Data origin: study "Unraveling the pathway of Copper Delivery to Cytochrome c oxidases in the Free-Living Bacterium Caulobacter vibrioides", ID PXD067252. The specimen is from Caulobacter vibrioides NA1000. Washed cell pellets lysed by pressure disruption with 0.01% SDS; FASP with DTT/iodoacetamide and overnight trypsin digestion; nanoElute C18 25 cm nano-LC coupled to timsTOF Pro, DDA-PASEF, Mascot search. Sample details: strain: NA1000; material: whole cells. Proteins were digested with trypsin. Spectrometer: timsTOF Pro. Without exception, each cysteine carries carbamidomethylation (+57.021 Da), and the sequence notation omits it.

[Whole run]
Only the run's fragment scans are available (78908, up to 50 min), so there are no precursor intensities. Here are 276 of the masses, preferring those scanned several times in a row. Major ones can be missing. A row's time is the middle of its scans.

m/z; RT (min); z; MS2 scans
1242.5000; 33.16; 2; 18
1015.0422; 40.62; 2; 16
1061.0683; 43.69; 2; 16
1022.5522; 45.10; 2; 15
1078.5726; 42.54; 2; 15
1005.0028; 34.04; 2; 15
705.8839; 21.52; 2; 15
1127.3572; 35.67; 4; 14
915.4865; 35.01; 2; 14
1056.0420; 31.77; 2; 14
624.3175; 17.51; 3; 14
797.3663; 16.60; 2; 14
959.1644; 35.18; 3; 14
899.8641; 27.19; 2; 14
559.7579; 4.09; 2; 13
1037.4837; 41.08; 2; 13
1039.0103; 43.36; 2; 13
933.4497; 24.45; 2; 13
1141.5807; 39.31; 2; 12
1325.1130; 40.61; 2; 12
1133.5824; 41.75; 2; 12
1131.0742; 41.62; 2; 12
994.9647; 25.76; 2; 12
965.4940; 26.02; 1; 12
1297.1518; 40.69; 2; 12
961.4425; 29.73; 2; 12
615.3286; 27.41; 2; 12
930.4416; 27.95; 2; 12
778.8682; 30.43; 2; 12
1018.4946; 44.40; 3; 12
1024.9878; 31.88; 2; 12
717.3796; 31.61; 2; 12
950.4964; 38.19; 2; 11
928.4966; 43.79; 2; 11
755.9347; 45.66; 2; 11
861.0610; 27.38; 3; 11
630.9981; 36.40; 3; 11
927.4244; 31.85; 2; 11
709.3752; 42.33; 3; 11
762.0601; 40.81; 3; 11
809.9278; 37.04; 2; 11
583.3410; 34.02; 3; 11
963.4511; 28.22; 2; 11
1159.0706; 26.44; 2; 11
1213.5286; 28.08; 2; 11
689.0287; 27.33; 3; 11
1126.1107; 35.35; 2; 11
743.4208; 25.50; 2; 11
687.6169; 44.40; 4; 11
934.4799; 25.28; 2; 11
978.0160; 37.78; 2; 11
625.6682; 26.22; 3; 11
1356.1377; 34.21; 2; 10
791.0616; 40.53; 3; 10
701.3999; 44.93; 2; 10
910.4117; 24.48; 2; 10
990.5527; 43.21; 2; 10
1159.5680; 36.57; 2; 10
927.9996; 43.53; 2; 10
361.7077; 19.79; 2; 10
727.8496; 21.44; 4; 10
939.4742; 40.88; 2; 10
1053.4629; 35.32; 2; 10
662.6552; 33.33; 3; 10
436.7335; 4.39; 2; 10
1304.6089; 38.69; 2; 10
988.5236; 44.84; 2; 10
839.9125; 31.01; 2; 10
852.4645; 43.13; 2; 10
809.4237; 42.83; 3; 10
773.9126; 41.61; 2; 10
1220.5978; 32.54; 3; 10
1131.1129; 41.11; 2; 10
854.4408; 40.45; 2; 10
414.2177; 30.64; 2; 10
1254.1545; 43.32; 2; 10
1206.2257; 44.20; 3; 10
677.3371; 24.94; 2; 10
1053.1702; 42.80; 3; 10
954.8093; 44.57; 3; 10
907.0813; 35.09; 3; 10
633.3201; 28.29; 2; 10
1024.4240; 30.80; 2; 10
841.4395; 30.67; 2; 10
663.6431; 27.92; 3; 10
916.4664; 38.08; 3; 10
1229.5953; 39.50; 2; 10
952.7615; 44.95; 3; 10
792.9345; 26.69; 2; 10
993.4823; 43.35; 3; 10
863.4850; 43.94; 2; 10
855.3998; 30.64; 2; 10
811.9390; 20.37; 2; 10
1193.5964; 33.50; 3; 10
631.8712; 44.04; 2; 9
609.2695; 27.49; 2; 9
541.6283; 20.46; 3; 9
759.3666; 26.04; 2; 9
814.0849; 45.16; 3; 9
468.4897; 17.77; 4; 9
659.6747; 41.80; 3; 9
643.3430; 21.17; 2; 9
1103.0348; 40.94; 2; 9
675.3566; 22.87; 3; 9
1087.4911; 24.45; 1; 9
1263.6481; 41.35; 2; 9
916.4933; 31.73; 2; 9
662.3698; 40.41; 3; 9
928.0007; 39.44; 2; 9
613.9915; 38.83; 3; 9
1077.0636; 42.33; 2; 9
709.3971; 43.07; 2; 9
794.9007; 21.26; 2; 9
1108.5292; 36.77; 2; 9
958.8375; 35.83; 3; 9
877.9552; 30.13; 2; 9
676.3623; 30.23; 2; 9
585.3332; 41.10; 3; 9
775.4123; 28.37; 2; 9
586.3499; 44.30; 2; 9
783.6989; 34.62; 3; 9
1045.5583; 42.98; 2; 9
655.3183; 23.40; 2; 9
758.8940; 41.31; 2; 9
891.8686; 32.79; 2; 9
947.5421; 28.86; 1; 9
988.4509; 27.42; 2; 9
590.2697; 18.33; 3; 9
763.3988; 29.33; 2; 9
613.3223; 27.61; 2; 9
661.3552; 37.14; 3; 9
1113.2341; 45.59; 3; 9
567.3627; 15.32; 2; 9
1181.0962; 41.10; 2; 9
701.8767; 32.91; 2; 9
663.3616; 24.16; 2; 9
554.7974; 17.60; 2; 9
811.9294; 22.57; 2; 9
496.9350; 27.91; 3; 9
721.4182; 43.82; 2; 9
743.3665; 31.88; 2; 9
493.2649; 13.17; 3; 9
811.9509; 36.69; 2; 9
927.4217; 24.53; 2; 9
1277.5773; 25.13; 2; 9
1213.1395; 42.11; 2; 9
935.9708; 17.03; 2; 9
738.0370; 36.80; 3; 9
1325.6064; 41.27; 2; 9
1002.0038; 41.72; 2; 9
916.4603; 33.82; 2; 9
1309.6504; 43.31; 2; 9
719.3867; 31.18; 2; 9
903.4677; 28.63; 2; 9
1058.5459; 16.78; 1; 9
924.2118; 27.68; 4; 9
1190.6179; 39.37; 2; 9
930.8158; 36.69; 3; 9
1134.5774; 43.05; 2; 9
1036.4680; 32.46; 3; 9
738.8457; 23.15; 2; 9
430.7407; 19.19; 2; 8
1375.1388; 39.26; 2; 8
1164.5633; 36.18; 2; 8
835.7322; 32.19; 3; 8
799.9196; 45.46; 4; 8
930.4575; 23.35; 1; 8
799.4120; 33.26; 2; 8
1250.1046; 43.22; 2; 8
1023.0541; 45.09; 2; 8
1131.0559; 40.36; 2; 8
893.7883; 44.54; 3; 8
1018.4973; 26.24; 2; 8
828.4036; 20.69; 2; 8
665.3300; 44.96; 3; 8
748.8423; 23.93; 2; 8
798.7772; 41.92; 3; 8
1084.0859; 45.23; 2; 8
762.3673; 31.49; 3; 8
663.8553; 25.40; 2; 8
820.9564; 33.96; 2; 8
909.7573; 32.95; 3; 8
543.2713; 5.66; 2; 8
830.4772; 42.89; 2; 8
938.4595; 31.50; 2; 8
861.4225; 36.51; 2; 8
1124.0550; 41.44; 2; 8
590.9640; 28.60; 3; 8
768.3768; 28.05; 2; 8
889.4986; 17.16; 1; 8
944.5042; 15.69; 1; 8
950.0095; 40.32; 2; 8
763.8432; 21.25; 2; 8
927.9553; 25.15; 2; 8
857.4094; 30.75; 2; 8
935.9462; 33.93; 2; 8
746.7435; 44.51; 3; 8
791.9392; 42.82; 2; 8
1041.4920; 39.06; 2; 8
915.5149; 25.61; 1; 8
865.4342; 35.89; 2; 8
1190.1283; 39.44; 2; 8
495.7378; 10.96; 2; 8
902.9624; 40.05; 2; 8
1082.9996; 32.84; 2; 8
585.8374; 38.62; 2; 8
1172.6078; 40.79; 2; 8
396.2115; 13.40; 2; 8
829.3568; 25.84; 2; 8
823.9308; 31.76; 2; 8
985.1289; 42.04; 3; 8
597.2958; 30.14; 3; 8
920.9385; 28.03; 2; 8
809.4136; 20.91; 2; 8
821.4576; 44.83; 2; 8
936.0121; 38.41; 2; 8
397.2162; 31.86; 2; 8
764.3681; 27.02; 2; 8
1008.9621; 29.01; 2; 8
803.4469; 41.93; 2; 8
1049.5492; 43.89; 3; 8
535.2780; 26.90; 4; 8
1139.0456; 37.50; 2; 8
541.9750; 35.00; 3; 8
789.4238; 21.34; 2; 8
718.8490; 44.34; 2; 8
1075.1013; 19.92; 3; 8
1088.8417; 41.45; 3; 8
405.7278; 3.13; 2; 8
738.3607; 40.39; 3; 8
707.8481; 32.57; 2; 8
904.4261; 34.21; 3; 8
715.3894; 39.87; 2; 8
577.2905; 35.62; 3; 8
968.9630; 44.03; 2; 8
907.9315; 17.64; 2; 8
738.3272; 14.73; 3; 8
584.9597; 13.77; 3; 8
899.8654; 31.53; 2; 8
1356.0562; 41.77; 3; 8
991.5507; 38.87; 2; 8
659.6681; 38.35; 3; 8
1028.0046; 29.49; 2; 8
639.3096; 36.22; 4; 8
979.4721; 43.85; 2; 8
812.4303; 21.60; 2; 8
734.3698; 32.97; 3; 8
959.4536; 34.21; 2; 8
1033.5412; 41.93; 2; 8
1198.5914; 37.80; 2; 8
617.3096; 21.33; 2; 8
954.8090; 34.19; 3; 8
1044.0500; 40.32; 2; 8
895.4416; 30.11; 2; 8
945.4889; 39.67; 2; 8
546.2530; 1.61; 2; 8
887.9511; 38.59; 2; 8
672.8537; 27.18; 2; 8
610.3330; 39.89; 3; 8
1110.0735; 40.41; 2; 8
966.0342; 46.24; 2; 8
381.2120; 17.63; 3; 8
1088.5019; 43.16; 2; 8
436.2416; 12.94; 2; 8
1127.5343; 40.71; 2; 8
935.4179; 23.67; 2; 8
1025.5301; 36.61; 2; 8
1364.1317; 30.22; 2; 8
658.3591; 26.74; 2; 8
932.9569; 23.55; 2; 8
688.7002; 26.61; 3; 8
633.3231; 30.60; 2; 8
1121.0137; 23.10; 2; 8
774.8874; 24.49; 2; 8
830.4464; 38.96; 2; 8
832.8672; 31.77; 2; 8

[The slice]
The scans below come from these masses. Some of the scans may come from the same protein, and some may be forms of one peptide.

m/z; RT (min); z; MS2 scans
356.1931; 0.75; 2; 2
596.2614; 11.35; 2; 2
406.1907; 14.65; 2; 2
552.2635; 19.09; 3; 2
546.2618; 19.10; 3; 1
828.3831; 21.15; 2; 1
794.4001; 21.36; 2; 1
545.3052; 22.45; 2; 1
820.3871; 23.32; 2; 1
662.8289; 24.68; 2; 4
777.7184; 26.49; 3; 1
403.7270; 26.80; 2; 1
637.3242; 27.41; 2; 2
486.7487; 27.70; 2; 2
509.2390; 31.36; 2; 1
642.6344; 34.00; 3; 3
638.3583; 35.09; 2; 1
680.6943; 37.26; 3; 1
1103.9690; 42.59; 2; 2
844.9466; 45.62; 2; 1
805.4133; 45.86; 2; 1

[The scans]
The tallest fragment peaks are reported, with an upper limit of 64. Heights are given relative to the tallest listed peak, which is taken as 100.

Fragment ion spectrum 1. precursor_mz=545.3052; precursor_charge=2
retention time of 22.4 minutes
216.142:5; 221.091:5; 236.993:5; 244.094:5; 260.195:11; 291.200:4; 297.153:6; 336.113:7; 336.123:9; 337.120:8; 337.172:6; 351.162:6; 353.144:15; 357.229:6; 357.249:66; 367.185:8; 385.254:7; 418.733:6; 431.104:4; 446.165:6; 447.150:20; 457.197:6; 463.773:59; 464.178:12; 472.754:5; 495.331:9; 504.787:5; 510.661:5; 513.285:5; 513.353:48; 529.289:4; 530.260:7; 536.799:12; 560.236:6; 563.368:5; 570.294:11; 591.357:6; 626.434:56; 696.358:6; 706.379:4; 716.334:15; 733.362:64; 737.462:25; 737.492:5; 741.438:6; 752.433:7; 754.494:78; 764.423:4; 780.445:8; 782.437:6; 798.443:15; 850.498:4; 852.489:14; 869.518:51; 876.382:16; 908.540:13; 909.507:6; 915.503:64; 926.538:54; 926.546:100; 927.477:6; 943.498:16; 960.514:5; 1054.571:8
Putative peptide: YGDQLRPLK [secure]
What each peak is:
216.142:5 none; 221.091:5 b2; 236.993:5 none; 244.094:5 internal DQ; 260.195:11 y2; 291.200:4 none; 297.153:6 none; 336.113:7 none; 336.123:9 b3; 337.120:8 none; 337.172:6 none; 351.162:6 none; 353.144:15 none; 357.229:6 none; 357.249:66 y3; 367.185:8 b6^2; 385.254:7 none; 418.733:6 none; 431.104:4 none; 446.165:6 b4-18; 447.150:20 b4-17; 457.197:6 none; 463.773:59 y8^2; 464.178:12 b4; 472.754:5 none; 495.331:9 none; 504.787:5 none; 510.661:5 none; 513.285:5 none; 513.353:48 y4; 529.289:4 none; 530.260:7 none; 536.799:12 prec-17^2; 560.236:6 b5-17; 563.368:5 none; 570.294:11 none; 591.357:6 none; 626.434:56 y5; 696.358:6 none; 706.379:4 none; 716.334:15 b6-17; 733.362:64 b6; 737.462:25 y6-17; 737.492:5 none; 741.438:6 none; 752.433:7 none; 754.494:78 y6; 764.423:4 none; 780.445:8 none; 782.437:6 none; 798.443:15 none; 850.498:4 none; 852.489:14 y7-17; 869.518:51 y7; 876.382:16 none; 908.540:13 y8-18; 909.507:6 y8-17; 915.503:64 a8; 926.538:54 y8; 926.546:100 none; 927.477:6 none; 943.498:16 b8; 960.514:5 none; 1054.571:8 none

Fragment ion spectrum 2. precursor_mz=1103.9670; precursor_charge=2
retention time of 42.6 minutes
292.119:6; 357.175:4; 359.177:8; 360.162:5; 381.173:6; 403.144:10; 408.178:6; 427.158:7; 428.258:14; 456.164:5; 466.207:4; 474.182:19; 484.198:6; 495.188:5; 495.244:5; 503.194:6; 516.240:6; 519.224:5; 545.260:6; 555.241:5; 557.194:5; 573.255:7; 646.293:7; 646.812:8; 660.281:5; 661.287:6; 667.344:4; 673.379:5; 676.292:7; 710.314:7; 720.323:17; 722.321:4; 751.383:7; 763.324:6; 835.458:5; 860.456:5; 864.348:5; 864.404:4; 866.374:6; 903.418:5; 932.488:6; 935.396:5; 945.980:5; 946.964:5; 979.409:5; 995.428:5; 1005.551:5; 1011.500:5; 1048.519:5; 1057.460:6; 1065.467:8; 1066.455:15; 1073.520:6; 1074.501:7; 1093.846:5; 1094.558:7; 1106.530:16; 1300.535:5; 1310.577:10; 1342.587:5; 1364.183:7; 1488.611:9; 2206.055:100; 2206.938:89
Putative peptide: TDADAVFGMAYAQAEDDFNR [probable]
What each peak is:
292.119:6 none; 357.175:4 none; 359.177:8 none; 360.162:5 none; 381.173:6 none; 403.144:10 b4; 408.178:6 none; 427.158:7 none; 428.258:14 none; 456.164:5 b5-18; 466.207:4 none; 474.182:19 b5; 484.198:6 none; 495.188:5 none; 495.244:5 none; 503.194:6 none; 516.240:6 none; 519.224:5 none; 545.260:6 a6; 555.241:5 b6-18; 557.194:5 none; 573.255:7 b6; 646.293:7 none; 646.812:8 none; 660.281:5 none; 661.287:6 none; 667.344:4 none; 673.379:5 none; 676.292:7 none; 710.314:7 none; 720.323:17 b7; 722.321:4 none; 751.383:7 none; 763.324:6 none; 835.458:5 none; 860.456:5 none; 864.348:5 none; 864.404:4 none; 866.374:6 y7; 903.418:5 none; 932.488:6 none; 935.396:5 none; 945.980:5 none; 946.964:5 none; 979.409:5 b10; 995.428:5 none; 1005.551:5 none; 1011.500:5 none; 1048.519:5 none; 1057.460:6 none; 1065.467:8 y9; 1066.455:15 none; 1073.520:6 none; 1074.501:7 none; 1093.846:5 none; 1094.558:7 none; 1106.530:16 none; 1300.535:5 none; 1310.577:10 none; 1342.587:5 none; 1364.183:7 none; 1488.611:9 none; 2206.055:100 none; 2206.938:89 prec

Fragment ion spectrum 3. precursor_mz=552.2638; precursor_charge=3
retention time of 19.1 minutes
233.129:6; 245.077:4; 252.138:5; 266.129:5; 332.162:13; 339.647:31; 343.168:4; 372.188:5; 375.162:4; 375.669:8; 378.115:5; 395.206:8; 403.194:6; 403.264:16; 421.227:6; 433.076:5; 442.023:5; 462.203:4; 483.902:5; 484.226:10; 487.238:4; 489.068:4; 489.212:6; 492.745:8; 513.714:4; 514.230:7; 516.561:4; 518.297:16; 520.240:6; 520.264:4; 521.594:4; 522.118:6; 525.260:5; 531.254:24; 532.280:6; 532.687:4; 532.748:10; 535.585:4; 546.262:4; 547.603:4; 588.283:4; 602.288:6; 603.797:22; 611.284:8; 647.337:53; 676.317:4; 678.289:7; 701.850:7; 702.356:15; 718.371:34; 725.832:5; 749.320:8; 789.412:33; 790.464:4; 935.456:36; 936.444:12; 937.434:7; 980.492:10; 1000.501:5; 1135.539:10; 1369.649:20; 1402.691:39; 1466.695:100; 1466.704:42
Putative peptide: STPYAAQM[+15.9949]AAEDAGKK [secure]
What each peak is:
233.129:6 none; 245.077:4 internal ED; 252.138:5 none; 266.129:5 none; 332.162:13 internal PYA; 339.647:31 none; 343.168:4 none; 372.188:5 internal DAGK; 375.162:4 none; 375.669:8 none; 378.115:5 none; 395.206:8 y8^2; 403.194:6 none; 403.264:16 y4; 421.227:6 none; 433.076:5 none; 442.023:5 none; 462.203:4 none; 483.902:5 none; 484.226:10 none; 487.238:4 none; 489.068:4 none; 489.212:6 none; 492.745:8 none; 513.714:4 none; 514.230:7 none; 516.561:4 none; 518.297:16 y5; 520.240:6 b5; 520.264:4 none; 521.594:4 none; 522.118:6 none; 525.260:5 none; 531.254:24 internal PYAAQ; 532.280:6 none; 532.687:4 none; 532.748:10 y10^2; 535.585:4 none; 546.262:4 prec-18^3; 547.603:4 none; 588.283:4 none; 602.288:6 none; 603.797:22 y12^2; 611.284:8 none; 647.337:53 y6; 676.317:4 y13-18^2; 678.289:7 internal PYAAQM[+15.9949]; 701.850:7 none; 702.356:15 none; 718.371:34 y7; 725.832:5 none; 749.320:8 none; 789.412:33 y8; 790.464:4 none; 935.456:36 none; 936.444:12 y9; 937.434:7 none; 980.492:10 none; 1000.501:5 y10-64; 1135.539:10 y11; 1369.649:20 y13; 1402.691:39 y14-64; 1466.695:100 y14; 1466.704:42 none

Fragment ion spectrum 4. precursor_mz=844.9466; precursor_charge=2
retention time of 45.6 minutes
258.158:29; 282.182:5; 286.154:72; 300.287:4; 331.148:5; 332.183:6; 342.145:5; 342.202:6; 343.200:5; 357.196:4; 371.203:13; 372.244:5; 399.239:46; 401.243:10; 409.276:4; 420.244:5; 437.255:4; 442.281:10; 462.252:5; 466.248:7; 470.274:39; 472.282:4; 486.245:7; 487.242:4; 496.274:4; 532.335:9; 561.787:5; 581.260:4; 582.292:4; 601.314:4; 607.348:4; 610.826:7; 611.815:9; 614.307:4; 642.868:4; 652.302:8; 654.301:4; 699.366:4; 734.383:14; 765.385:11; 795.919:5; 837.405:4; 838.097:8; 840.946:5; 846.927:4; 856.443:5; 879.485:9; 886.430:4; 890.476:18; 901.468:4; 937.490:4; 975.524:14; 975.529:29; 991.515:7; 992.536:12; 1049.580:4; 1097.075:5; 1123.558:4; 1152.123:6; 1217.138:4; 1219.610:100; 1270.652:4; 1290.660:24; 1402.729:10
Putative peptide: VWIAPMTGVSDLPFR [secure]
What each peak is:
258.158:29 a2; 282.182:5 internal IAP; 286.154:72 b2; 300.287:4 none; 331.148:5 none; 332.183:6 none; 342.145:5 none; 342.202:6 none; 343.200:5 none; 357.196:4 none; 371.203:13 none; 372.244:5 none; 399.239:46 b3; 401.243:10 none; 409.276:4 none; 420.244:5 none; 437.255:4 none; 442.281:10 a4; 462.252:5 none; 466.248:7 none; 470.274:39 b4; 472.282:4 none; 486.245:7 none; 487.242:4 none; 496.274:4 y9^2; 532.335:9 y4; 561.787:5 y10^2; 581.260:4 none; 582.292:4 none; 601.314:4 y11-18^2; 607.348:4 none; 610.826:7 none; 611.815:9 none; 614.307:4 none; 642.868:4 none; 652.302:8 none; 654.301:4 none; 699.366:4 none; 734.383:14 y6; 765.385:11 none; 795.919:5 none; 837.405:4 none; 838.097:8 none; 840.946:5 none; 846.927:4 none; 856.443:5 b8; 879.485:9 none; 886.430:4 none; 890.476:18 y8; 901.468:4 none; 937.490:4 b9-18; 975.524:14 none; 975.529:29 none; 991.515:7 y9; 992.536:12 none; 1049.580:4 none; 1097.075:5 none; 1123.558:4 none; 1152.123:6 none; 1217.138:4 none; 1219.610:100 y11; 1270.652:4 b12; 1290.660:24 y12; 1402.729:10 none
Another precursor seems to contribute: VEIIDPQADKDLFAPLIADYQR [z=3] - 342.20 (b3), 652.30 (y5), 765.39 (y6), 975.53 (y8)

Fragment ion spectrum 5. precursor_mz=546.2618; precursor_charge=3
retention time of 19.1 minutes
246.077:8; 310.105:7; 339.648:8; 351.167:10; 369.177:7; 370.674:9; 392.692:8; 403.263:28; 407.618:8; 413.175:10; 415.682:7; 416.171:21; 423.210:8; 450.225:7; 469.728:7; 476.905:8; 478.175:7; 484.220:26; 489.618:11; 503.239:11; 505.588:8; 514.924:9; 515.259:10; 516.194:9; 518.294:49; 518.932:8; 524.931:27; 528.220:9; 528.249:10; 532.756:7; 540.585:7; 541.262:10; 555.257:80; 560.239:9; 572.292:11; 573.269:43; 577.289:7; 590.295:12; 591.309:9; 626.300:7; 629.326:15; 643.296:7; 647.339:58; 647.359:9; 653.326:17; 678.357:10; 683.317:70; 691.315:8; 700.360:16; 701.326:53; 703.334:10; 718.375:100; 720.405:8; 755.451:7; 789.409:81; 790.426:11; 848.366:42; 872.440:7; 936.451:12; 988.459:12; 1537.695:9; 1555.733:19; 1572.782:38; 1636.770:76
Putative peptide: ST[-18.0106]PYAAQM[+15.9949]AAEDAGKK [outside chance]; alternatively S[-18.0106]TPYAAQM[+15.9949]AAEDAGKK [outside chance]
Localization is not certain.
What each peak is, assuming the first:
246.077:8 none; 310.105:7 none; 339.648:8 none; 351.167:10 none; 369.177:7 none; 370.674:9 none; 392.692:8 none; 403.263:28 y4; 407.618:8 none; 413.175:10 b4-18; 415.682:7 none; 416.171:21 none; 423.210:8 none; 450.225:7 none; 469.728:7 none; 476.905:8 none; 478.175:7 none; 484.220:26 b5-18; 489.618:11 none; 503.239:11 none; 505.588:8 none; 514.924:9 none; 515.259:10 none; 516.194:9 none; 518.294:49 y5; 518.932:8 none; 524.931:27 prec-64^3; 528.220:9 none; 528.249:10 none; 532.756:7 y10^2; 540.585:7 prec-17^3; 541.262:10 none; 555.257:80 b6-18; 560.239:9 none; 572.292:11 none; 573.269:43 b6; 577.289:7 none; 590.295:12 none; 591.309:9 none; 626.300:7 none; 629.326:15 y6-18; 643.296:7 none; 647.339:58 y6; 647.359:9 none; 653.326:17 none; 678.357:10 none; 683.317:70 b7-18; 691.315:8 none; 700.360:16 y7-18; 701.326:53 b7; 703.334:10 none; 718.375:100 y7; 720.405:8 none; 755.451:7 none; 789.409:81 y8; 790.426:11 none; 848.366:42 b8; 872.440:7 none; 936.451:12 y9; 988.459:12 none; 1537.695:9 none; 1555.733:19 none; 1572.782:38 none; 1636.770:76 prec

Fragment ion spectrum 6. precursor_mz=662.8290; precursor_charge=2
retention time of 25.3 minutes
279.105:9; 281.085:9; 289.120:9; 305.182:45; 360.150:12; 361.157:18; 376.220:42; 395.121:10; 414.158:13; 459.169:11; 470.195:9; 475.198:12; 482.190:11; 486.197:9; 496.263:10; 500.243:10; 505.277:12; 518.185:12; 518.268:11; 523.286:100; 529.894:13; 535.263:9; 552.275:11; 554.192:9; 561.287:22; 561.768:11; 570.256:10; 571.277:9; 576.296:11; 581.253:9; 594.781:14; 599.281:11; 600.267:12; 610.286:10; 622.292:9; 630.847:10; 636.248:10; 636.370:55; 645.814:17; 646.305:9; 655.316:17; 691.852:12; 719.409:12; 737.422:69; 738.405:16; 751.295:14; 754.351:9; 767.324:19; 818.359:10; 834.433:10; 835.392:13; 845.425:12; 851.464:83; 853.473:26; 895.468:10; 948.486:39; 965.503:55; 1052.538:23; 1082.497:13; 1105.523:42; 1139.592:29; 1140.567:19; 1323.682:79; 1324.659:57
Putative peptide: ANSSNNTLFASAK [secure]
What each peak is:
279.105:9 none; 281.085:9 none; 289.120:9 none; 305.182:45 y3; 360.150:12 b4; 361.157:18 none; 376.220:42 y4; 395.121:10 none; 414.158:13 none; 459.169:11 none; 470.195:9 none; 475.198:12 none; 482.190:11 none; 486.197:9 none; 496.263:10 none; 500.243:10 none; 505.277:12 y5-18; 518.185:12 none; 518.268:11 y10-17^2; 523.286:100 y5; 529.894:13 none; 535.263:9 none; 552.275:11 none; 554.192:9 none; 561.287:22 y11-18^2; 561.768:11 y11-17^2; 570.256:10 none; 571.277:9 none; 576.296:11 none; 581.253:9 none; 594.781:14 none; 599.281:11 none; 600.267:12 none; 610.286:10 none; 622.292:9 none; 630.847:10 none; 636.248:10 none; 636.370:55 y6; 645.814:17 none; 646.305:9 none; 655.316:17 none; 691.852:12 none; 719.409:12 y7-18; 737.422:69 y7; 738.405:16 none; 751.295:14 none; 754.351:9 none; 767.324:19 none; 818.359:10 none; 834.433:10 y8-17; 835.392:13 none; 845.425:12 none; 851.464:83 y8; 853.473:26 none; 895.468:10 none; 948.486:39 y9-17; 965.503:55 y9; 1052.538:23 y10; 1082.497:13 none; 1105.523:42 none; 1139.592:29 none; 1140.567:19 none; 1323.682:79 none; 1324.659:57 none

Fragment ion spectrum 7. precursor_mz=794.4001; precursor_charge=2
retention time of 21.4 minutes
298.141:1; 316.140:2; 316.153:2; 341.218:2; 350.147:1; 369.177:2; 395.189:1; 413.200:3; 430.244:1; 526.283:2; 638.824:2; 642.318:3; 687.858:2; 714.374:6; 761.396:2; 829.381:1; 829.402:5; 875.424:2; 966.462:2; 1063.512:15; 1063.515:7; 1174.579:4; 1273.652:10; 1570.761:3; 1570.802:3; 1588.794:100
Putative peptide: DVTPIPHNGCRPPK [favoured]
What each peak is:
298.141:1 b3-18; 316.140:2 none; 316.153:2 b3; 341.218:2 y3; 350.147:1 none; 369.177:2 none; 395.189:1 b4-18; 413.200:3 b4; 430.244:1 none; 526.283:2 b5; 638.824:2 none; 642.318:3 none; 687.858:2 none; 714.374:6 y6; 761.396:2 none; 829.381:1 none; 829.402:5 none; 875.424:2 none; 966.462:2 none; 1063.512:15 none; 1063.515:7 none; 1174.579:4 none; 1273.652:10 none; 1570.761:3 none; 1570.802:3 none; 1588.794:100 none

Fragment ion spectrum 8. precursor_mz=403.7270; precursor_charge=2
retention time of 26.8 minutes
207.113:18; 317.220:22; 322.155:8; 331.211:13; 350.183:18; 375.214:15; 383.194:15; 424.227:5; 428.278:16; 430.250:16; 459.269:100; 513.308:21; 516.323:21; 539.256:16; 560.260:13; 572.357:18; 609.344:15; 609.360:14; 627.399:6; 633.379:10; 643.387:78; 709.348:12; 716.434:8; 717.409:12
Putative peptide: YAIGNLR [favoured]
What each peak is:
207.113:18 a2; 317.220:22 none; 322.155:8 none; 331.211:13 none; 350.183:18 none; 375.214:15 none; 383.194:15 none; 424.227:5 none; 428.278:16 none; 430.250:16 none; 459.269:100 y4; 513.308:21 none; 516.323:21 none; 539.256:16 none; 560.260:13 none; 572.357:18 y5; 609.344:15 none; 609.360:14 none; 627.399:6 none; 633.379:10 none; 643.387:78 y6; 709.348:12 none; 716.434:8 none; 717.409:12 none

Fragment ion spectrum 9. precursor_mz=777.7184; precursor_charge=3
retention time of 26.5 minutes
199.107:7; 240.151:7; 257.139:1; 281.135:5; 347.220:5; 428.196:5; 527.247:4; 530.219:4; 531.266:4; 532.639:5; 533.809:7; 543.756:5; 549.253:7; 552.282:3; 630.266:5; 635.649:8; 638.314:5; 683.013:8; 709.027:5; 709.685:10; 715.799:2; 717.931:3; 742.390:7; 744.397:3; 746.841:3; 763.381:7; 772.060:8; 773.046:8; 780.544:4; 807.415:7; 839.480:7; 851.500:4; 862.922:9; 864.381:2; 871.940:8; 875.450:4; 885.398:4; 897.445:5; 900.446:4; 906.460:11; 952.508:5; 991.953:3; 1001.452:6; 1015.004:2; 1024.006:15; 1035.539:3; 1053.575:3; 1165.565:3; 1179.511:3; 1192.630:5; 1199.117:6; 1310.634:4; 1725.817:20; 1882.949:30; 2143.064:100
Putative peptide: STPYAAQMAAEDAGKKAAEHGVK [uncertain]
What each peak is:
199.107:7 none; 240.151:7 none; 257.139:1 none; 281.135:5 none; 347.220:5 none; 428.196:5 none; 527.247:4 none; 530.219:4 none; 531.266:4 none; 532.639:5 none; 533.809:7 none; 543.756:5 none; 549.253:7 none; 552.282:3 y5-17; 630.266:5 none; 635.649:8 none; 638.314:5 none; 683.013:8 none; 709.027:5 none; 709.685:10 none; 715.799:2 none; 717.931:3 none; 742.390:7 none; 744.397:3 none; 746.841:3 b15^2; 763.381:7 none; 772.060:8 none; 773.046:8 none; 780.544:4 none; 807.415:7 none; 839.480:7 y8; 851.500:4 none; 862.922:9 none; 864.381:2 none; 871.940:8 none; 875.450:4 none; 885.398:4 none; 897.445:5 none; 900.446:4 none; 906.460:11 y18^2; 952.508:5 none; 991.953:3 none; 1001.452:6 none; 1015.004:2 y20-17^2; 1024.006:15 none; 1035.539:3 none; 1053.575:3 none; 1165.565:3 none; 1179.511:3 none; 1192.630:5 none; 1199.117:6 none; 1310.634:4 none; 1725.817:20 none; 1882.949:30 y19; 2143.064:100 y21

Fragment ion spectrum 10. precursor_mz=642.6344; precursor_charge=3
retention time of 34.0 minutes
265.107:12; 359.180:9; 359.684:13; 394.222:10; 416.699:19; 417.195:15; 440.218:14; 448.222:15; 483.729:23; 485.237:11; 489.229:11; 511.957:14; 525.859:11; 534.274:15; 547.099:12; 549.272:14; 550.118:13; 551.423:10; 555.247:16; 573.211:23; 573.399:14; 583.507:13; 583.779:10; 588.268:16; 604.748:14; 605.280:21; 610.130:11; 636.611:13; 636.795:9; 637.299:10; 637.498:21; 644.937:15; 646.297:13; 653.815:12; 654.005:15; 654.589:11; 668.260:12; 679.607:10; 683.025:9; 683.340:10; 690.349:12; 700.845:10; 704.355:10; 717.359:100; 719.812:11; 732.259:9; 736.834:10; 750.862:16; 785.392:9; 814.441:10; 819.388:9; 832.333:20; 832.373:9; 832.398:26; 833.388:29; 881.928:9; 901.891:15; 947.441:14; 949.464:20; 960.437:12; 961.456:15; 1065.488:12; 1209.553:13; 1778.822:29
Putative peptide: FDYTKPVDGADPATDWK [secure]
What each peak is:
265.107:12 none; 359.180:9 y6^2; 359.684:13 none; 394.222:10 none; 416.699:19 y7^2; 417.195:15 none; 440.218:14 none; 448.222:15 y3; 483.729:23 b8^2; 485.237:11 none; 489.229:11 none; 511.957:14 none; 525.859:11 none; 534.274:15 none; 547.099:12 none; 549.272:14 y4; 550.118:13 none; 551.423:10 none; 555.247:16 none; 573.211:23 none; 573.399:14 none; 583.507:13 none; 583.779:10 none; 588.268:16 none; 604.748:14 none; 605.280:21 b11^2; 610.130:11 none; 636.611:13 none; 636.795:9 none; 637.299:10 b5-18; 637.498:21 none; 644.937:15 none; 646.297:13 none; 653.815:12 none; 654.005:15 none; 654.589:11 none; 668.260:12 none; 679.607:10 none; 683.025:9 none; 683.340:10 none; 690.349:12 none; 700.845:10 none; 704.355:10 none; 717.359:100 y6; 719.812:11 none; 732.259:9 none; 736.834:10 none; 750.862:16 y14^2; 785.392:9 none; 814.441:10 none; 819.388:9 none; 832.333:20 none; 832.373:9 y7; 832.398:26 y15^2; 833.388:29 none; 881.928:9 none; 901.891:15 none; 947.441:14 none; 949.464:20 none; 960.437:12 y9; 961.456:15 none; 1065.488:12 none; 1209.553:13 b11; 1778.822:29 y16

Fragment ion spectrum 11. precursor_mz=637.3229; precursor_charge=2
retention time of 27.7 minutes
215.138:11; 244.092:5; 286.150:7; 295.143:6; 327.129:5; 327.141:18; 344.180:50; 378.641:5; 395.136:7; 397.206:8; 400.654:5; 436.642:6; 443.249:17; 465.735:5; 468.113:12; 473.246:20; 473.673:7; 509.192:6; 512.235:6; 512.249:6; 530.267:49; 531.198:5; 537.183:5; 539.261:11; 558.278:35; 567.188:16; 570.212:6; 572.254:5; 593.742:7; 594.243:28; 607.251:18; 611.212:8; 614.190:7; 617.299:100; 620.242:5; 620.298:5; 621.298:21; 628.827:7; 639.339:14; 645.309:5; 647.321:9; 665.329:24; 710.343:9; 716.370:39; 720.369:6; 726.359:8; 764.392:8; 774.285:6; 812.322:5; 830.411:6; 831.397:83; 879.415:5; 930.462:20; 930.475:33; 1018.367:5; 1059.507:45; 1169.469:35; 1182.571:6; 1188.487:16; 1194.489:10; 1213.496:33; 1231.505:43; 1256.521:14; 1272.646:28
Putative peptide: TLEVN[+0.9840]VSGPGSGR [secure]
What each peak is:
215.138:11 b2; 244.092:5 none; 286.150:7 none; 295.143:6 none; 327.129:5 none; 327.141:18 none; 344.180:50 b3; 378.641:5 none; 395.136:7 none; 397.206:8 none; 400.654:5 none; 436.642:6 none; 443.249:17 b4; 465.735:5 y10^2; 468.113:12 none; 473.246:20 y5; 473.673:7 none; 509.192:6 none; 512.235:6 none; 512.249:6 none; 530.267:49 y6; 531.198:5 none; 537.183:5 none; 539.261:11 none; 558.278:35 b5; 567.188:16 none; 570.212:6 none; 572.254:5 none; 593.742:7 none; 594.243:28 none; 607.251:18 none; 611.212:8 none; 614.190:7 none; 617.299:100 y7; 620.242:5 none; 620.298:5 none; 621.298:21 none; 628.827:7 none; 639.339:14 b6-18; 645.309:5 none; 647.321:9 none; 665.329:24 none; 710.343:9 none; 716.370:39 y8; 720.369:6 none; 726.359:8 b7-18; 764.392:8 none; 774.285:6 none; 812.322:5 none; 830.411:6 none; 831.397:83 y9; 879.415:5 none; 930.462:20 y10; 930.475:33 none; 1018.367:5 none; 1059.507:45 y11; 1169.469:35 none; 1182.571:6 none; 1188.487:16 none; 1194.489:10 none; 1213.496:33 none; 1231.505:43 none; 1256.521:14 none; 1272.646:28 none

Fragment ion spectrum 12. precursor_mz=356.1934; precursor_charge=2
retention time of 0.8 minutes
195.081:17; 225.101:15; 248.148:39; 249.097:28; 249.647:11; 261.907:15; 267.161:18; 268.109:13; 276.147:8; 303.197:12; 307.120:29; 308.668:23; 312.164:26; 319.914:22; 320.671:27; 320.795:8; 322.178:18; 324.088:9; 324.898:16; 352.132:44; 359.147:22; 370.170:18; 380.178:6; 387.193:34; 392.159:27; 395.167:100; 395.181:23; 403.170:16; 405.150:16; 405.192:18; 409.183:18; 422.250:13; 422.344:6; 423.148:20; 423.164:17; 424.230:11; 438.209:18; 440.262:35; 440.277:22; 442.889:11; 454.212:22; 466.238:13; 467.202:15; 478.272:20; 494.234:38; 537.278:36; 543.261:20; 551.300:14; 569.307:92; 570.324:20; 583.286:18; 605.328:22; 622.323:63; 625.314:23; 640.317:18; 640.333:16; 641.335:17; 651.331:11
Putative peptide: AAEHGVK [probable]
What each peak is:
195.081:17 none; 225.101:15 none; 248.148:39 none; 249.097:28 none; 249.647:11 none; 261.907:15 none; 267.161:18 none; 268.109:13 none; 276.147:8 y5-18^2; 303.197:12 y3; 307.120:29 none; 308.668:23 none; 312.164:26 y6-17^2; 319.914:22 none; 320.671:27 y6^2; 320.795:8 none; 322.178:18 none; 324.088:9 none; 324.898:16 none; 352.132:44 none; 359.147:22 none; 370.170:18 none; 380.178:6 none; 387.193:34 none; 392.159:27 none; 395.167:100 internal AEHG; 395.181:23 none; 403.170:16 none; 405.150:16 none; 405.192:18 none; 409.183:18 b4; 422.250:13 y4-18; 422.344:6 none; 423.148:20 none; 423.164:17 none; 424.230:11 none; 438.209:18 none; 440.262:35 y4; 440.277:22 none; 442.889:11 none; 454.212:22 none; 466.238:13 none; 467.202:15 none; 478.272:20 none; 494.234:38 none; 537.278:36 none; 543.261:20 none; 551.300:14 y5-18; 569.307:92 y5; 570.324:20 none; 583.286:18 none; 605.328:22 none; 622.323:63 y6-18; 625.314:23 none; 640.317:18 none; 640.333:16 y6; 641.335:17 none; 651.331:11 none

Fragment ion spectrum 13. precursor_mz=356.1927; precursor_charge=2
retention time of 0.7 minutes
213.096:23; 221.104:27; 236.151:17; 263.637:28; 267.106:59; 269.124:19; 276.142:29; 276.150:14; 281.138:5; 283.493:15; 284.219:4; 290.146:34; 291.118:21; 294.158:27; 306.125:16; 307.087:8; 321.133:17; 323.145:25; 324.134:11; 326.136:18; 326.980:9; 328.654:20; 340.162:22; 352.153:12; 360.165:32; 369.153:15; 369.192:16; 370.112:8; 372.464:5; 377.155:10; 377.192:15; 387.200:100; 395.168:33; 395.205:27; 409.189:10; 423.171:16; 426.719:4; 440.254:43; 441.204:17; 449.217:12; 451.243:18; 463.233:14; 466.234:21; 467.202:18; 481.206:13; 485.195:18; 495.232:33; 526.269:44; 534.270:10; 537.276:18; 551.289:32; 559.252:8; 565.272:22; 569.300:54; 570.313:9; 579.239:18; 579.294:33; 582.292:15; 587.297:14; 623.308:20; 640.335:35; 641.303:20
The same precursor as scan 12 and at about the same time. Shared peaks include scan 12's b4, y4, y5 and y6.
Putative peptide: AAEHGVK [probable]
What each peak is:
213.096:23 none; 221.104:27 none; 236.151:17 none; 263.637:28 none; 267.106:59 none; 269.124:19 none; 276.142:29 none; 276.150:14 y5-18^2; 281.138:5 none; 283.493:15 none; 284.219:4 none; 290.146:34 none; 291.118:21 none; 294.158:27 none; 306.125:16 none; 307.087:8 none; 321.133:17 none; 323.145:25 none; 324.134:11 none; 326.136:18 none; 326.980:9 none; 328.654:20 none; 340.162:22 none; 352.153:12 none; 360.165:32 none; 369.153:15 none; 369.192:16 none; 370.112:8 none; 372.464:5 none; 377.155:10 none; 377.192:15 none; 387.200:100 none; 395.168:33 none; 395.205:27 none; 409.189:10 b4; 423.171:16 none; 426.719:4 none; 440.254:43 y4; 441.204:17 none; 449.217:12 none; 451.243:18 none; 463.233:14 none; 466.234:21 none; 467.202:18 none; 481.206:13 none; 485.195:18 none; 495.232:33 none; 526.269:44 none; 534.270:10 none; 537.276:18 a6; 551.289:32 y5-18; 559.252:8 none; 565.272:22 b6; 569.300:54 y5; 570.313:9 none; 579.239:18 none; 579.294:33 none; 582.292:15 none; 587.297:14 none; 623.308:20 y6-17; 640.335:35 y6; 641.303:20 none

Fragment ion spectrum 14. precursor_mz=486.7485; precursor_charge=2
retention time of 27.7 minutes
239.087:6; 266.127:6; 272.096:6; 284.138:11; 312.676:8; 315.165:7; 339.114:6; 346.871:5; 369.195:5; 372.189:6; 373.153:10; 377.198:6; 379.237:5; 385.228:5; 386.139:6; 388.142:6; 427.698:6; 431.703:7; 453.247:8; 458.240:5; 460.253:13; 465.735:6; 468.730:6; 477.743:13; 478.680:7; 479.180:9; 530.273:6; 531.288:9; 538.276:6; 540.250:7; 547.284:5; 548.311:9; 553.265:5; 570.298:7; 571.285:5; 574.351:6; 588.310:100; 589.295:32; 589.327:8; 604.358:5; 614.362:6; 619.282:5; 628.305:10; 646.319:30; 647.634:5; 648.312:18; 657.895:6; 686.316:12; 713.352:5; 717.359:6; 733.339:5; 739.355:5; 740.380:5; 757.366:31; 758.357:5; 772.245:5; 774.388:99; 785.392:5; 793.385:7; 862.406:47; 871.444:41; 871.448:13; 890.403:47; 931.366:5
Putative peptide: TPWGEINR [secure]
What each peak is:
239.087:6 none; 266.127:6 none; 272.096:6 none; 284.138:11 none; 312.676:8 none; 315.165:7 none; 339.114:6 none; 346.871:5 none; 369.195:5 none; 372.189:6 none; 373.153:10 internal WGE; 377.198:6 none; 379.237:5 none; 385.228:5 none; 386.139:6 none; 388.142:6 none; 427.698:6 none; 431.703:7 none; 453.247:8 none; 458.240:5 none; 460.253:13 none; 465.735:6 none; 468.730:6 none; 477.743:13 prec-18^2; 478.680:7 none; 479.180:9 none; 530.273:6 none; 531.288:9 y4; 538.276:6 none; 540.250:7 none; 547.284:5 none; 548.311:9 none; 553.265:5 none; 570.298:7 y5-18; 571.285:5 y5-17; 574.351:6 none; 588.310:100 y5; 589.295:32 none; 589.327:8 none; 604.358:5 none; 614.362:6 none; 619.282:5 none; 628.305:10 none; 646.319:30 none; 647.634:5 none; 648.312:18 none; 657.895:6 none; 686.316:12 none; 713.352:5 none; 717.359:6 none; 733.339:5 none; 739.355:5 none; 740.380:5 none; 757.366:31 y6-17; 758.357:5 none; 772.245:5 none; 774.388:99 y6; 785.392:5 none; 793.385:7 none; 862.406:47 none; 871.444:41 y7; 871.448:13 none; 890.403:47 none; 931.366:5 none

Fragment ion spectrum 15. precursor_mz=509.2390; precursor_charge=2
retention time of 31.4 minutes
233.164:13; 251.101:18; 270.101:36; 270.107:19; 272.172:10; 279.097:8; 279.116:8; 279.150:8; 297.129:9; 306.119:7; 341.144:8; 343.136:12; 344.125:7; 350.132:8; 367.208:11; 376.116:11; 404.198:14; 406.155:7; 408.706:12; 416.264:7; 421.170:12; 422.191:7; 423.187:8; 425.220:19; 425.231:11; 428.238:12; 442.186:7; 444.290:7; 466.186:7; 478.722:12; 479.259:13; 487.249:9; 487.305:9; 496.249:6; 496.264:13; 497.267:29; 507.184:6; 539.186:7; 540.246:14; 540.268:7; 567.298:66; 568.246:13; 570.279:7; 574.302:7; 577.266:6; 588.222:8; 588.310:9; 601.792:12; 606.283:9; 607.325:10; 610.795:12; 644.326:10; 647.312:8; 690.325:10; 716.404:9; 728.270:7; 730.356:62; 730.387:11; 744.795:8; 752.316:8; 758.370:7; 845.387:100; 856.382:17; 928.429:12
Putative peptide: ATDYAAFMK [secure]
What each peak is:
233.164:13 none; 251.101:18 none; 270.101:36 none; 270.107:19 b3-18; 272.172:10 none; 279.097:8 none; 279.116:8 none; 279.150:8 none; 297.129:9 none; 306.119:7 none; 341.144:8 none; 343.136:12 none; 344.125:7 none; 350.132:8 internal DYA; 367.208:11 none; 376.116:11 none; 404.198:14 none; 406.155:7 none; 408.706:12 none; 416.264:7 none; 421.170:12 internal DYAA; 422.191:7 none; 423.187:8 none; 425.220:19 y3; 425.231:11 none; 428.238:12 none; 442.186:7 none; 444.290:7 none; 466.186:7 none; 478.722:12 none; 479.259:13 none; 487.249:9 none; 487.305:9 none; 496.249:6 none; 496.264:13 y4; 497.267:29 none; 507.184:6 none; 539.186:7 none; 540.246:14 none; 540.268:7 none; 567.298:66 y5; 568.246:13 none; 570.279:7 none; 574.302:7 none; 577.266:6 none; 588.222:8 none; 588.310:9 none; 601.792:12 none; 606.283:9 none; 607.325:10 none; 610.795:12 none; 644.326:10 none; 647.312:8 none; 690.325:10 none; 716.404:9 none; 728.270:7 none; 730.356:62 y6; 730.387:11 none; 744.795:8 none; 752.316:8 none; 758.370:7 none; 845.387:100 y7; 856.382:17 none; 928.429:12 y8-18

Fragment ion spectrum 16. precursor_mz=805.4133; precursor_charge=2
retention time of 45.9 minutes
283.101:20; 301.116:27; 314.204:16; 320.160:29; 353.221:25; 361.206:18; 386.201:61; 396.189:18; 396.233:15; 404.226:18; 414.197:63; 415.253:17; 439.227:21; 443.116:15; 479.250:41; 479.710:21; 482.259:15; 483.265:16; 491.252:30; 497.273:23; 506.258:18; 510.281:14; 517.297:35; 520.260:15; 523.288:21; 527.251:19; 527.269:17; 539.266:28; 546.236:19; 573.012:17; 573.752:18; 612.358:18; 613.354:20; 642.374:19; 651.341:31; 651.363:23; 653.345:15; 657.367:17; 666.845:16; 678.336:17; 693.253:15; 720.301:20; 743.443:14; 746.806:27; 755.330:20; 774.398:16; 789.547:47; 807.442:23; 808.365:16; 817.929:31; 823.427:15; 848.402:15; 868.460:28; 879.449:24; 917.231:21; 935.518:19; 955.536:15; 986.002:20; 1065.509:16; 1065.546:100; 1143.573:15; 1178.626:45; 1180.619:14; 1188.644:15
Putative peptide: GSSSLLWDLLTFDR [probable]
What each peak is:
283.101:20 none; 301.116:27 b4-18; 314.204:16 none; 320.160:29 none; 353.221:25 none; 361.206:18 none; 386.201:61 none; 396.189:18 none; 396.233:15 none; 404.226:18 none; 414.197:63 b5-18; 415.253:17 none; 439.227:21 none; 443.116:15 none; 479.250:41 none; 479.710:21 none; 482.259:15 none; 483.265:16 none; 491.252:30 none; 497.273:23 none; 506.258:18 none; 510.281:14 none; 517.297:35 none; 520.260:15 y4-18; 523.288:21 none; 527.251:19 none; 527.269:17 none; 539.266:28 none; 546.236:19 none; 573.012:17 none; 573.752:18 none; 612.358:18 none; 613.354:20 none; 642.374:19 none; 651.341:31 y5; 651.363:23 none; 653.345:15 none; 657.367:17 none; 666.845:16 none; 678.336:17 none; 693.253:15 none; 720.301:20 none; 743.443:14 none; 746.806:27 none; 755.330:20 none; 774.398:16 none; 789.547:47 none; 807.442:23 none; 808.365:16 none; 817.929:31 none; 823.427:15 none; 848.402:15 none; 868.460:28 none; 879.449:24 y7; 917.231:21 none; 935.518:19 none; 955.536:15 none; 986.002:20 none; 1065.509:16 none; 1065.546:100 y8; 1143.573:15 none; 1178.626:45 y9; 1180.619:14 none; 1188.644:15 none

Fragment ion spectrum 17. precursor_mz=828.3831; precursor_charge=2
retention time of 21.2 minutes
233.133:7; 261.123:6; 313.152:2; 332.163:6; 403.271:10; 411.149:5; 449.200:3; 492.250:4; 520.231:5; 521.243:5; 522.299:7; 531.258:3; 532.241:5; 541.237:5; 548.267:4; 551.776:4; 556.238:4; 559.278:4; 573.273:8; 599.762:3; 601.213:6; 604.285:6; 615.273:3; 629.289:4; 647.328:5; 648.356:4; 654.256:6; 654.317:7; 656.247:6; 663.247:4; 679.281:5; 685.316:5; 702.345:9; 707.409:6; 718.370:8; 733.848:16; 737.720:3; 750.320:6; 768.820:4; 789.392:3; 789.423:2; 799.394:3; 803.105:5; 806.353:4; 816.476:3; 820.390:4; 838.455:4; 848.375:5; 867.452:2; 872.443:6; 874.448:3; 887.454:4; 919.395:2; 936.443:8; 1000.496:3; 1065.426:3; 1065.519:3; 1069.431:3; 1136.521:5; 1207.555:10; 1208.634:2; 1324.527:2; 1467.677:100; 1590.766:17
Compared with scan 3, the neutral mass is about 0.98 Da heavier. The peaks in common include scan 3's b5, y4, y6, y7 and y9. Shifted by that mass, divided by the ion's charge: that scan's y11 to 1136.52, y12^2 to 604.29, y14 to 1467.68.
Putative peptide: STPYAAQ[+0.9840]M[+15.9949]AAEDAGKK [secure]
What each peak is:
233.133:7 none; 261.123:6 internal PY; 313.152:2 none; 332.163:6 none; 403.271:10 y4; 411.149:5 none; 449.200:3 b4; 492.250:4 none; 520.231:5 b5; 521.243:5 none; 522.299:7 none; 531.258:3 none; 532.241:5 internal PYAAQ[+0.9840]; 541.237:5 none; 548.267:4 none; 551.776:4 none; 556.238:4 none; 559.278:4 none; 573.273:8 b6-18; 599.762:3 none; 601.213:6 none; 604.285:6 y12^2; 615.273:3 none; 629.289:4 none; 647.328:5 y6; 648.356:4 none; 654.256:6 none; 654.317:7 none; 656.247:6 none; 663.247:4 none; 679.281:5 none; 685.316:5 none; 702.345:9 none; 707.409:6 none; 718.370:8 y7; 733.848:16 none; 737.720:3 none; 750.320:6 none; 768.820:4 none; 789.392:3 none; 789.423:2 none; 799.394:3 none; 803.105:5 none; 806.353:4 none; 816.476:3 none; 820.390:4 none; 838.455:4 none; 848.375:5 none; 867.452:2 none; 872.443:6 y9-64; 874.448:3 none; 887.454:4 none; 919.395:2 none; 936.443:8 y9; 1000.496:3 none; 1065.426:3 none; 1065.519:3 none; 1069.431:3 none; 1136.521:5 y11; 1207.555:10 y12; 1208.634:2 none; 1324.527:2 b13; 1467.677:100 y14; 1590.766:17 none

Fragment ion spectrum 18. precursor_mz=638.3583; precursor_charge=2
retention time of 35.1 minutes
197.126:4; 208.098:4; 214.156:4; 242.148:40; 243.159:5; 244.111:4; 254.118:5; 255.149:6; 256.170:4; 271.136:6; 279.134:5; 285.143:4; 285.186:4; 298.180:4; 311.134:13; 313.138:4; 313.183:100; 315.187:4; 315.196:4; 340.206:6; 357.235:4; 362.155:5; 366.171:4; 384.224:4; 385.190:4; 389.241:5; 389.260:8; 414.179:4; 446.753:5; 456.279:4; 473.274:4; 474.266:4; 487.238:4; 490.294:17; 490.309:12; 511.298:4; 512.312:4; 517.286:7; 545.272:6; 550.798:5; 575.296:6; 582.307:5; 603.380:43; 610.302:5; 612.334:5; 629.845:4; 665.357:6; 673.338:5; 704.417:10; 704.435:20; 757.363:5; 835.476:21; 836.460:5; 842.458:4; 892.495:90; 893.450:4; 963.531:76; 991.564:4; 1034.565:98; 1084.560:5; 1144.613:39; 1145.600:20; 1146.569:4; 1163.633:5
Putative peptide: LQAAGMTITTIR [secure]
What each peak is:
197.126:4 none; 208.098:4 none; 214.156:4 a2; 242.148:40 b2; 243.159:5 none; 244.111:4 none; 254.118:5 none; 255.149:6 none; 256.170:4 none; 271.136:6 none; 279.134:5 none; 285.143:4 none; 285.186:4 none; 298.180:4 none; 311.134:13 none; 313.138:4 none; 313.183:100 b3; 315.187:4 none; 315.196:4 none; 340.206:6 none; 357.235:4 none; 362.155:5 none; 366.171:4 none; 384.224:4 b4; 385.190:4 none; 389.241:5 none; 389.260:8 none; 414.179:4 none; 446.753:5 y8^2; 456.279:4 none; 473.274:4 y4-17; 474.266:4 none; 487.238:4 none; 490.294:17 y4; 490.309:12 none; 511.298:4 none; 512.312:4 none; 517.286:7 none; 545.272:6 none; 550.798:5 none; 575.296:6 none; 582.307:5 none; 603.380:43 y5; 610.302:5 none; 612.334:5 none; 629.845:4 prec-17^2; 665.357:6 none; 673.338:5 b7; 704.417:10 none; 704.435:20 y6; 757.363:5 none; 835.476:21 y7; 836.460:5 none; 842.458:4 none; 892.495:90 y8; 893.450:4 none; 963.531:76 y9; 991.564:4 none; 1034.565:98 y10; 1084.560:5 b11-17; 1144.613:39 y11-18; 1145.600:20 y11-17; 1146.569:4 none; 1163.633:5 none

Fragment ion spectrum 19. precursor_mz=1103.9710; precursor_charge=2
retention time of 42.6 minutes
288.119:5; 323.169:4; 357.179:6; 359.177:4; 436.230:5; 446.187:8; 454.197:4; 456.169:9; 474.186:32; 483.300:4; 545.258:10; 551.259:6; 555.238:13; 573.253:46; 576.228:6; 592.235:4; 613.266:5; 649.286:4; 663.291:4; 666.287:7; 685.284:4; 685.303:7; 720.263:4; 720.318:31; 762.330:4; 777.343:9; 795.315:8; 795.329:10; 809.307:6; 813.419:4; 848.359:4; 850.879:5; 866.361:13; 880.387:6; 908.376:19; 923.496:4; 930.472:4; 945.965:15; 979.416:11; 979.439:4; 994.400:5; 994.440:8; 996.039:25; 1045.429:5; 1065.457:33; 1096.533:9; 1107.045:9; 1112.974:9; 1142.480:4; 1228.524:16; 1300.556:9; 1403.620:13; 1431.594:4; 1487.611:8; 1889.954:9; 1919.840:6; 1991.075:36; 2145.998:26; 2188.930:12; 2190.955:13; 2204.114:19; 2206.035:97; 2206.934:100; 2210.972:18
The same precursor as scan 2 and at about the same time. Recurring here: scan 2's b5, b6, b7, b10, y7 and y9.
Putative peptide: TDADAVFGMAYAQAEDDFNR [secure]
What each peak is:
288.119:5 b3; 323.169:4 none; 357.179:6 internal ADAV; 359.177:4 none; 436.230:5 y3; 446.187:8 a5; 454.197:4 none; 456.169:9 b5-18; 474.186:32 b5; 483.300:4 none; 545.258:10 a6; 551.259:6 y4; 555.238:13 b6-18; 573.253:46 b6; 576.228:6 none; 592.235:4 none; 613.266:5 none; 649.286:4 none; 663.291:4 none; 666.287:7 y5; 685.284:4 none; 685.303:7 none; 720.263:4 none; 720.318:31 b7; 762.330:4 none; 777.343:9 b8; 795.315:8 none; 795.329:10 y6; 809.307:6 none; 813.419:4 none; 848.359:4 y7-18; 850.879:5 none; 866.361:13 y7; 880.387:6 a9; 908.376:19 b9; 923.496:4 none; 930.472:4 none; 945.965:15 none; 979.416:11 b10; 979.439:4 none; 994.400:5 none; 994.440:8 y8; 996.039:25 none; 1045.429:5 none; 1065.457:33 y9; 1096.533:9 none; 1107.045:9 none; 1112.974:9 none; 1142.480:4 b11; 1228.524:16 y10; 1300.556:9 none; 1403.620:13 none; 1431.594:4 none; 1487.611:8 y13; 1889.954:9 none; 1919.840:6 y17; 1991.075:36 none; 2145.998:26 none; 2188.930:12 none; 2190.955:13 none; 2204.114:19 none; 2206.035:97 none; 2206.934:100 prec; 2210.972:18 none

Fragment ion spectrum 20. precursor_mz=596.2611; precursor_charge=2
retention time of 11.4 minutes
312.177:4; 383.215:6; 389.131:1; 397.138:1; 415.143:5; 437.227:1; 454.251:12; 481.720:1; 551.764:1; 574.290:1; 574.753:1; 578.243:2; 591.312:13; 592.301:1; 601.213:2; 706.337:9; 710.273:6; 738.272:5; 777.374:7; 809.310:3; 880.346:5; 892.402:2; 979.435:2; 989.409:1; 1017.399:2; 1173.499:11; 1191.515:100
Putative peptide: [-17.0265]-QTSDADHAAHR [secure]
What each peak is:
312.177:4 y2; 383.215:6 y3; 389.131:1 internal SDAD; 397.138:1 b4-18; 415.143:5 b4; 437.227:1 y4-17; 454.251:12 y4; 481.720:1 none; 551.764:1 none; 574.290:1 y5-17; 574.753:1 none; 578.243:2 none; 591.312:13 y5; 592.301:1 none; 601.213:2 b6; 706.337:9 y6; 710.273:6 a7; 738.272:5 b7; 777.374:7 y7; 809.310:3 b8; 880.346:5 b9; 892.402:2 y8; 979.435:2 y9; 989.409:1 a10; 1017.399:2 b10; 1173.499:11 none; 1191.515:100 prec

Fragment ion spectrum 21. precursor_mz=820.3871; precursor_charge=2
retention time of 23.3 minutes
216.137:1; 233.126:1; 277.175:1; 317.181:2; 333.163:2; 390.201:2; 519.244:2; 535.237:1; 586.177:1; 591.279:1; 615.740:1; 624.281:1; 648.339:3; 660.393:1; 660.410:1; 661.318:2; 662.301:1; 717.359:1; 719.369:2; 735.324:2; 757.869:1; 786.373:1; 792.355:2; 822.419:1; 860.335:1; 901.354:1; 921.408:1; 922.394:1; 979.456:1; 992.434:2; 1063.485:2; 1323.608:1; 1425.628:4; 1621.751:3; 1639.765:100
Putative peptide: KSTPYAAQ[+0.9840]MAAEDAGK [secure]
What each peak is:
216.137:1 b2; 233.126:1 none; 277.175:1 none; 317.181:2 b3; 333.163:2 none; 390.201:2 y4; 519.244:2 y5; 535.237:1 none; 586.177:1 none; 591.279:1 none; 615.740:1 none; 624.281:1 none; 648.339:3 b6; 660.393:1 none; 660.410:1 none; 661.318:2 y7; 662.301:1 y13^2; 717.359:1 none; 719.369:2 b7; 735.324:2 none; 757.869:1 none; 786.373:1 none; 792.355:2 y8; 822.419:1 none; 860.335:1 none; 901.354:1 none; 921.408:1 y9; 922.394:1 none; 979.456:1 b9; 992.434:2 y10; 1063.485:2 y11; 1323.608:1 y13; 1425.628:4 none; 1621.751:3 none; 1639.765:100 prec

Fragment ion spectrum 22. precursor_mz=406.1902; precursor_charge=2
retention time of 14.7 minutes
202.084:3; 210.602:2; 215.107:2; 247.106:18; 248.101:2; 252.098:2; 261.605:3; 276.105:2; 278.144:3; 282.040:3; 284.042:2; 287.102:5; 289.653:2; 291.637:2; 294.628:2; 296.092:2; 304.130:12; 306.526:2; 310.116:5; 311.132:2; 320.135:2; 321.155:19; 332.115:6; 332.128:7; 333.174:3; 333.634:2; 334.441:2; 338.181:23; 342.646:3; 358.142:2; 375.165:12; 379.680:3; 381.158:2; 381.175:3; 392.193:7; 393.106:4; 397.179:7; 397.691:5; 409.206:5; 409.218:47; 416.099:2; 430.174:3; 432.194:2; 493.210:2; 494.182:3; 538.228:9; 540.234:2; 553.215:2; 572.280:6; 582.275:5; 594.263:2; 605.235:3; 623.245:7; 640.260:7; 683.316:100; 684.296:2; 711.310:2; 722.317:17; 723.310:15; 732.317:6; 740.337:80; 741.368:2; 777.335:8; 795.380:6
Putative peptide: no confident match

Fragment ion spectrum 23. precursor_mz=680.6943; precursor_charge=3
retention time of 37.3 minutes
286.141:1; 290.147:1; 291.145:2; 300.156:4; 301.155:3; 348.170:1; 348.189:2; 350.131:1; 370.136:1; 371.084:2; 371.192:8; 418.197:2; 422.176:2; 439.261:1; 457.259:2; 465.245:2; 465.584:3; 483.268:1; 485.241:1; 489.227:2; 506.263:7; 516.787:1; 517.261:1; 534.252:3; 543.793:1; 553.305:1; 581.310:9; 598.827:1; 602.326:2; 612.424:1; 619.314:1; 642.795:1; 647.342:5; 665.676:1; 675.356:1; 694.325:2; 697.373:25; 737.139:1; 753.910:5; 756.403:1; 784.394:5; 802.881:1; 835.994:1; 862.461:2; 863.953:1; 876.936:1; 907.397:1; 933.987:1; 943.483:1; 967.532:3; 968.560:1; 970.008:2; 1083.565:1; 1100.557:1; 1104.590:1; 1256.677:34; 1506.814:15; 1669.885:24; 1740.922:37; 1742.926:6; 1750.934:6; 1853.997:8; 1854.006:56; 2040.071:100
Putative peptide: GEIAYLHPQFIPIRDDR [probable]
What each peak is:
286.141:1 none; 290.147:1 y2; 291.145:2 none; 300.156:4 b3; 301.155:3 none; 348.170:1 none; 348.189:2 internal IAY; 350.131:1 none; 370.136:1 none; 371.084:2 none; 371.192:8 b4; 418.197:2 none; 422.176:2 none; 439.261:1 none; 457.259:2 none; 465.245:2 none; 465.584:3 none; 483.268:1 none; 485.241:1 none; 489.227:2 none; 506.263:7 a5; 516.787:1 none; 517.261:1 none; 534.252:3 b5; 543.793:1 none; 553.305:1 none; 581.310:9 none; 598.827:1 none; 602.326:2 none; 612.424:1 none; 619.314:1 none; 642.795:1 none; 647.342:5 b6; 665.676:1 none; 675.356:1 none; 694.325:2 none; 697.373:25 y11^2; 737.139:1 none; 753.910:5 y12^2; 756.403:1 a7; 784.394:5 b7; 802.881:1 none; 835.994:1 none; 862.461:2 none; 863.953:1 none; 876.936:1 none; 907.397:1 none; 933.987:1 none; 943.483:1 none; 967.532:3 none; 968.560:1 none; 970.008:2 none; 1083.565:1 none; 1100.557:1 none; 1104.590:1 none; 1256.677:34 y10; 1506.814:15 y12; 1669.885:24 y13; 1740.922:37 y14; 1742.926:6 none; 1750.934:6 b15; 1853.997:8 none; 1854.006:56 y15; 2040.071:100 prec

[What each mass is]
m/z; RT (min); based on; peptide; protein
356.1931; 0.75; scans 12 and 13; AAEHGVK; rpsK
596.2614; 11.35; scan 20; [-17.0265]-QTSDADHAAHR; DUF4282 domain-containing protein (A0A0H3C623)
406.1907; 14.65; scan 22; unassigned; -
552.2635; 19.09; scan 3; STPYAAQM[+15.9949]AAEDAGKK; rpsK
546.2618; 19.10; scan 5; ST[-18.0106]PYAAQM[+15.9949]AAEDAGKK (only a guess); rpsK, if the peptide is right
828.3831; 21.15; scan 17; STPYAAQ[+0.9840]M[+15.9949]AAEDAGKK; rpsK
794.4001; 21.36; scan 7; DVTPIPHNGCRPPK (uncertain); rpsK, if the peptide is right
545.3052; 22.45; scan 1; YGDQLRPLK; Chitooligosaccharide deacetylase (A0A0H3C7H9)
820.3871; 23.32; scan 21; KSTPYAAQ[+0.9840]MAAEDAGK; rpsK
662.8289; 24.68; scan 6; ANSSNNTLFASAK; Chitooligosaccharide deacetylase (A0A0H3C7H9)
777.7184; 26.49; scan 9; STPYAAQMAAEDAGKKAAEHGVK (uncertain); rpsK, if the peptide is right
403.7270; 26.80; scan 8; YAIGNLR (uncertain); Chitooligosaccharide deacetylase (A0A0H3C7H9), if the peptide is right
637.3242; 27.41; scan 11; TLEVN[+0.9840]VSGPGSGR; rpsK
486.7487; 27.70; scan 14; TPWGEINR; Chitooligosaccharide deacetylase (A0A0H3C7H9)
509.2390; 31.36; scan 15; ATDYAAFMK; Chitooligosaccharide deacetylase (A0A0H3C7H9)
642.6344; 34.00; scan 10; FDYTKPVDGADPATDWK; Chitooligosaccharide deacetylase (A0A0H3C7H9)
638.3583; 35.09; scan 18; LQAAGMTITTIR; rpsK
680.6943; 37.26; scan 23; GEIAYLHPQFIPIRDDR; Chitooligosaccharide deacetylase (A0A0H3C7H9)
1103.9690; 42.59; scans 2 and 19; TDADAVFGMAYAQAEDDFNR; Chitooligosaccharide deacetylase (A0A0H3C7H9)
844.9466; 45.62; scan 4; VWIAPMTGVSDLPFR; tRNA-dihydrouridine synthase (A0A0H3CAD3)
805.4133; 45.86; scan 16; GSSSLLWDLLTFDR; DUF4282 domain-containing protein (A0A0H3C623)

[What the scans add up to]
- Scans 1, 2, 6, 10, 14, 15, 19 and 23: 7 peptides of Chitooligosaccharide deacetylase (CCNA_01180, A0A0H3C7H9). These scans cover residues 52-71, 288-296, 356-364, 370-416 and 602-609 of its 725 residues. Scan 8 may belong here too.
- Scans 3, 11, 12, 13, 17, 18 and 21: 5 peptides of Small ribosomal subunit protein uS11 (rpsK, B8H4F7). These scans cover residues 57-93 and 100-111 of its 129 residues. Scans 5, 7 and 9 may belong here too.
- Scans 16 and 20: 2 peptides of DUF4282 domain-containing protein (CCNA_00961, A0A0H3C623). These scans cover residues 14-27 and 112-122 of its 134 residues.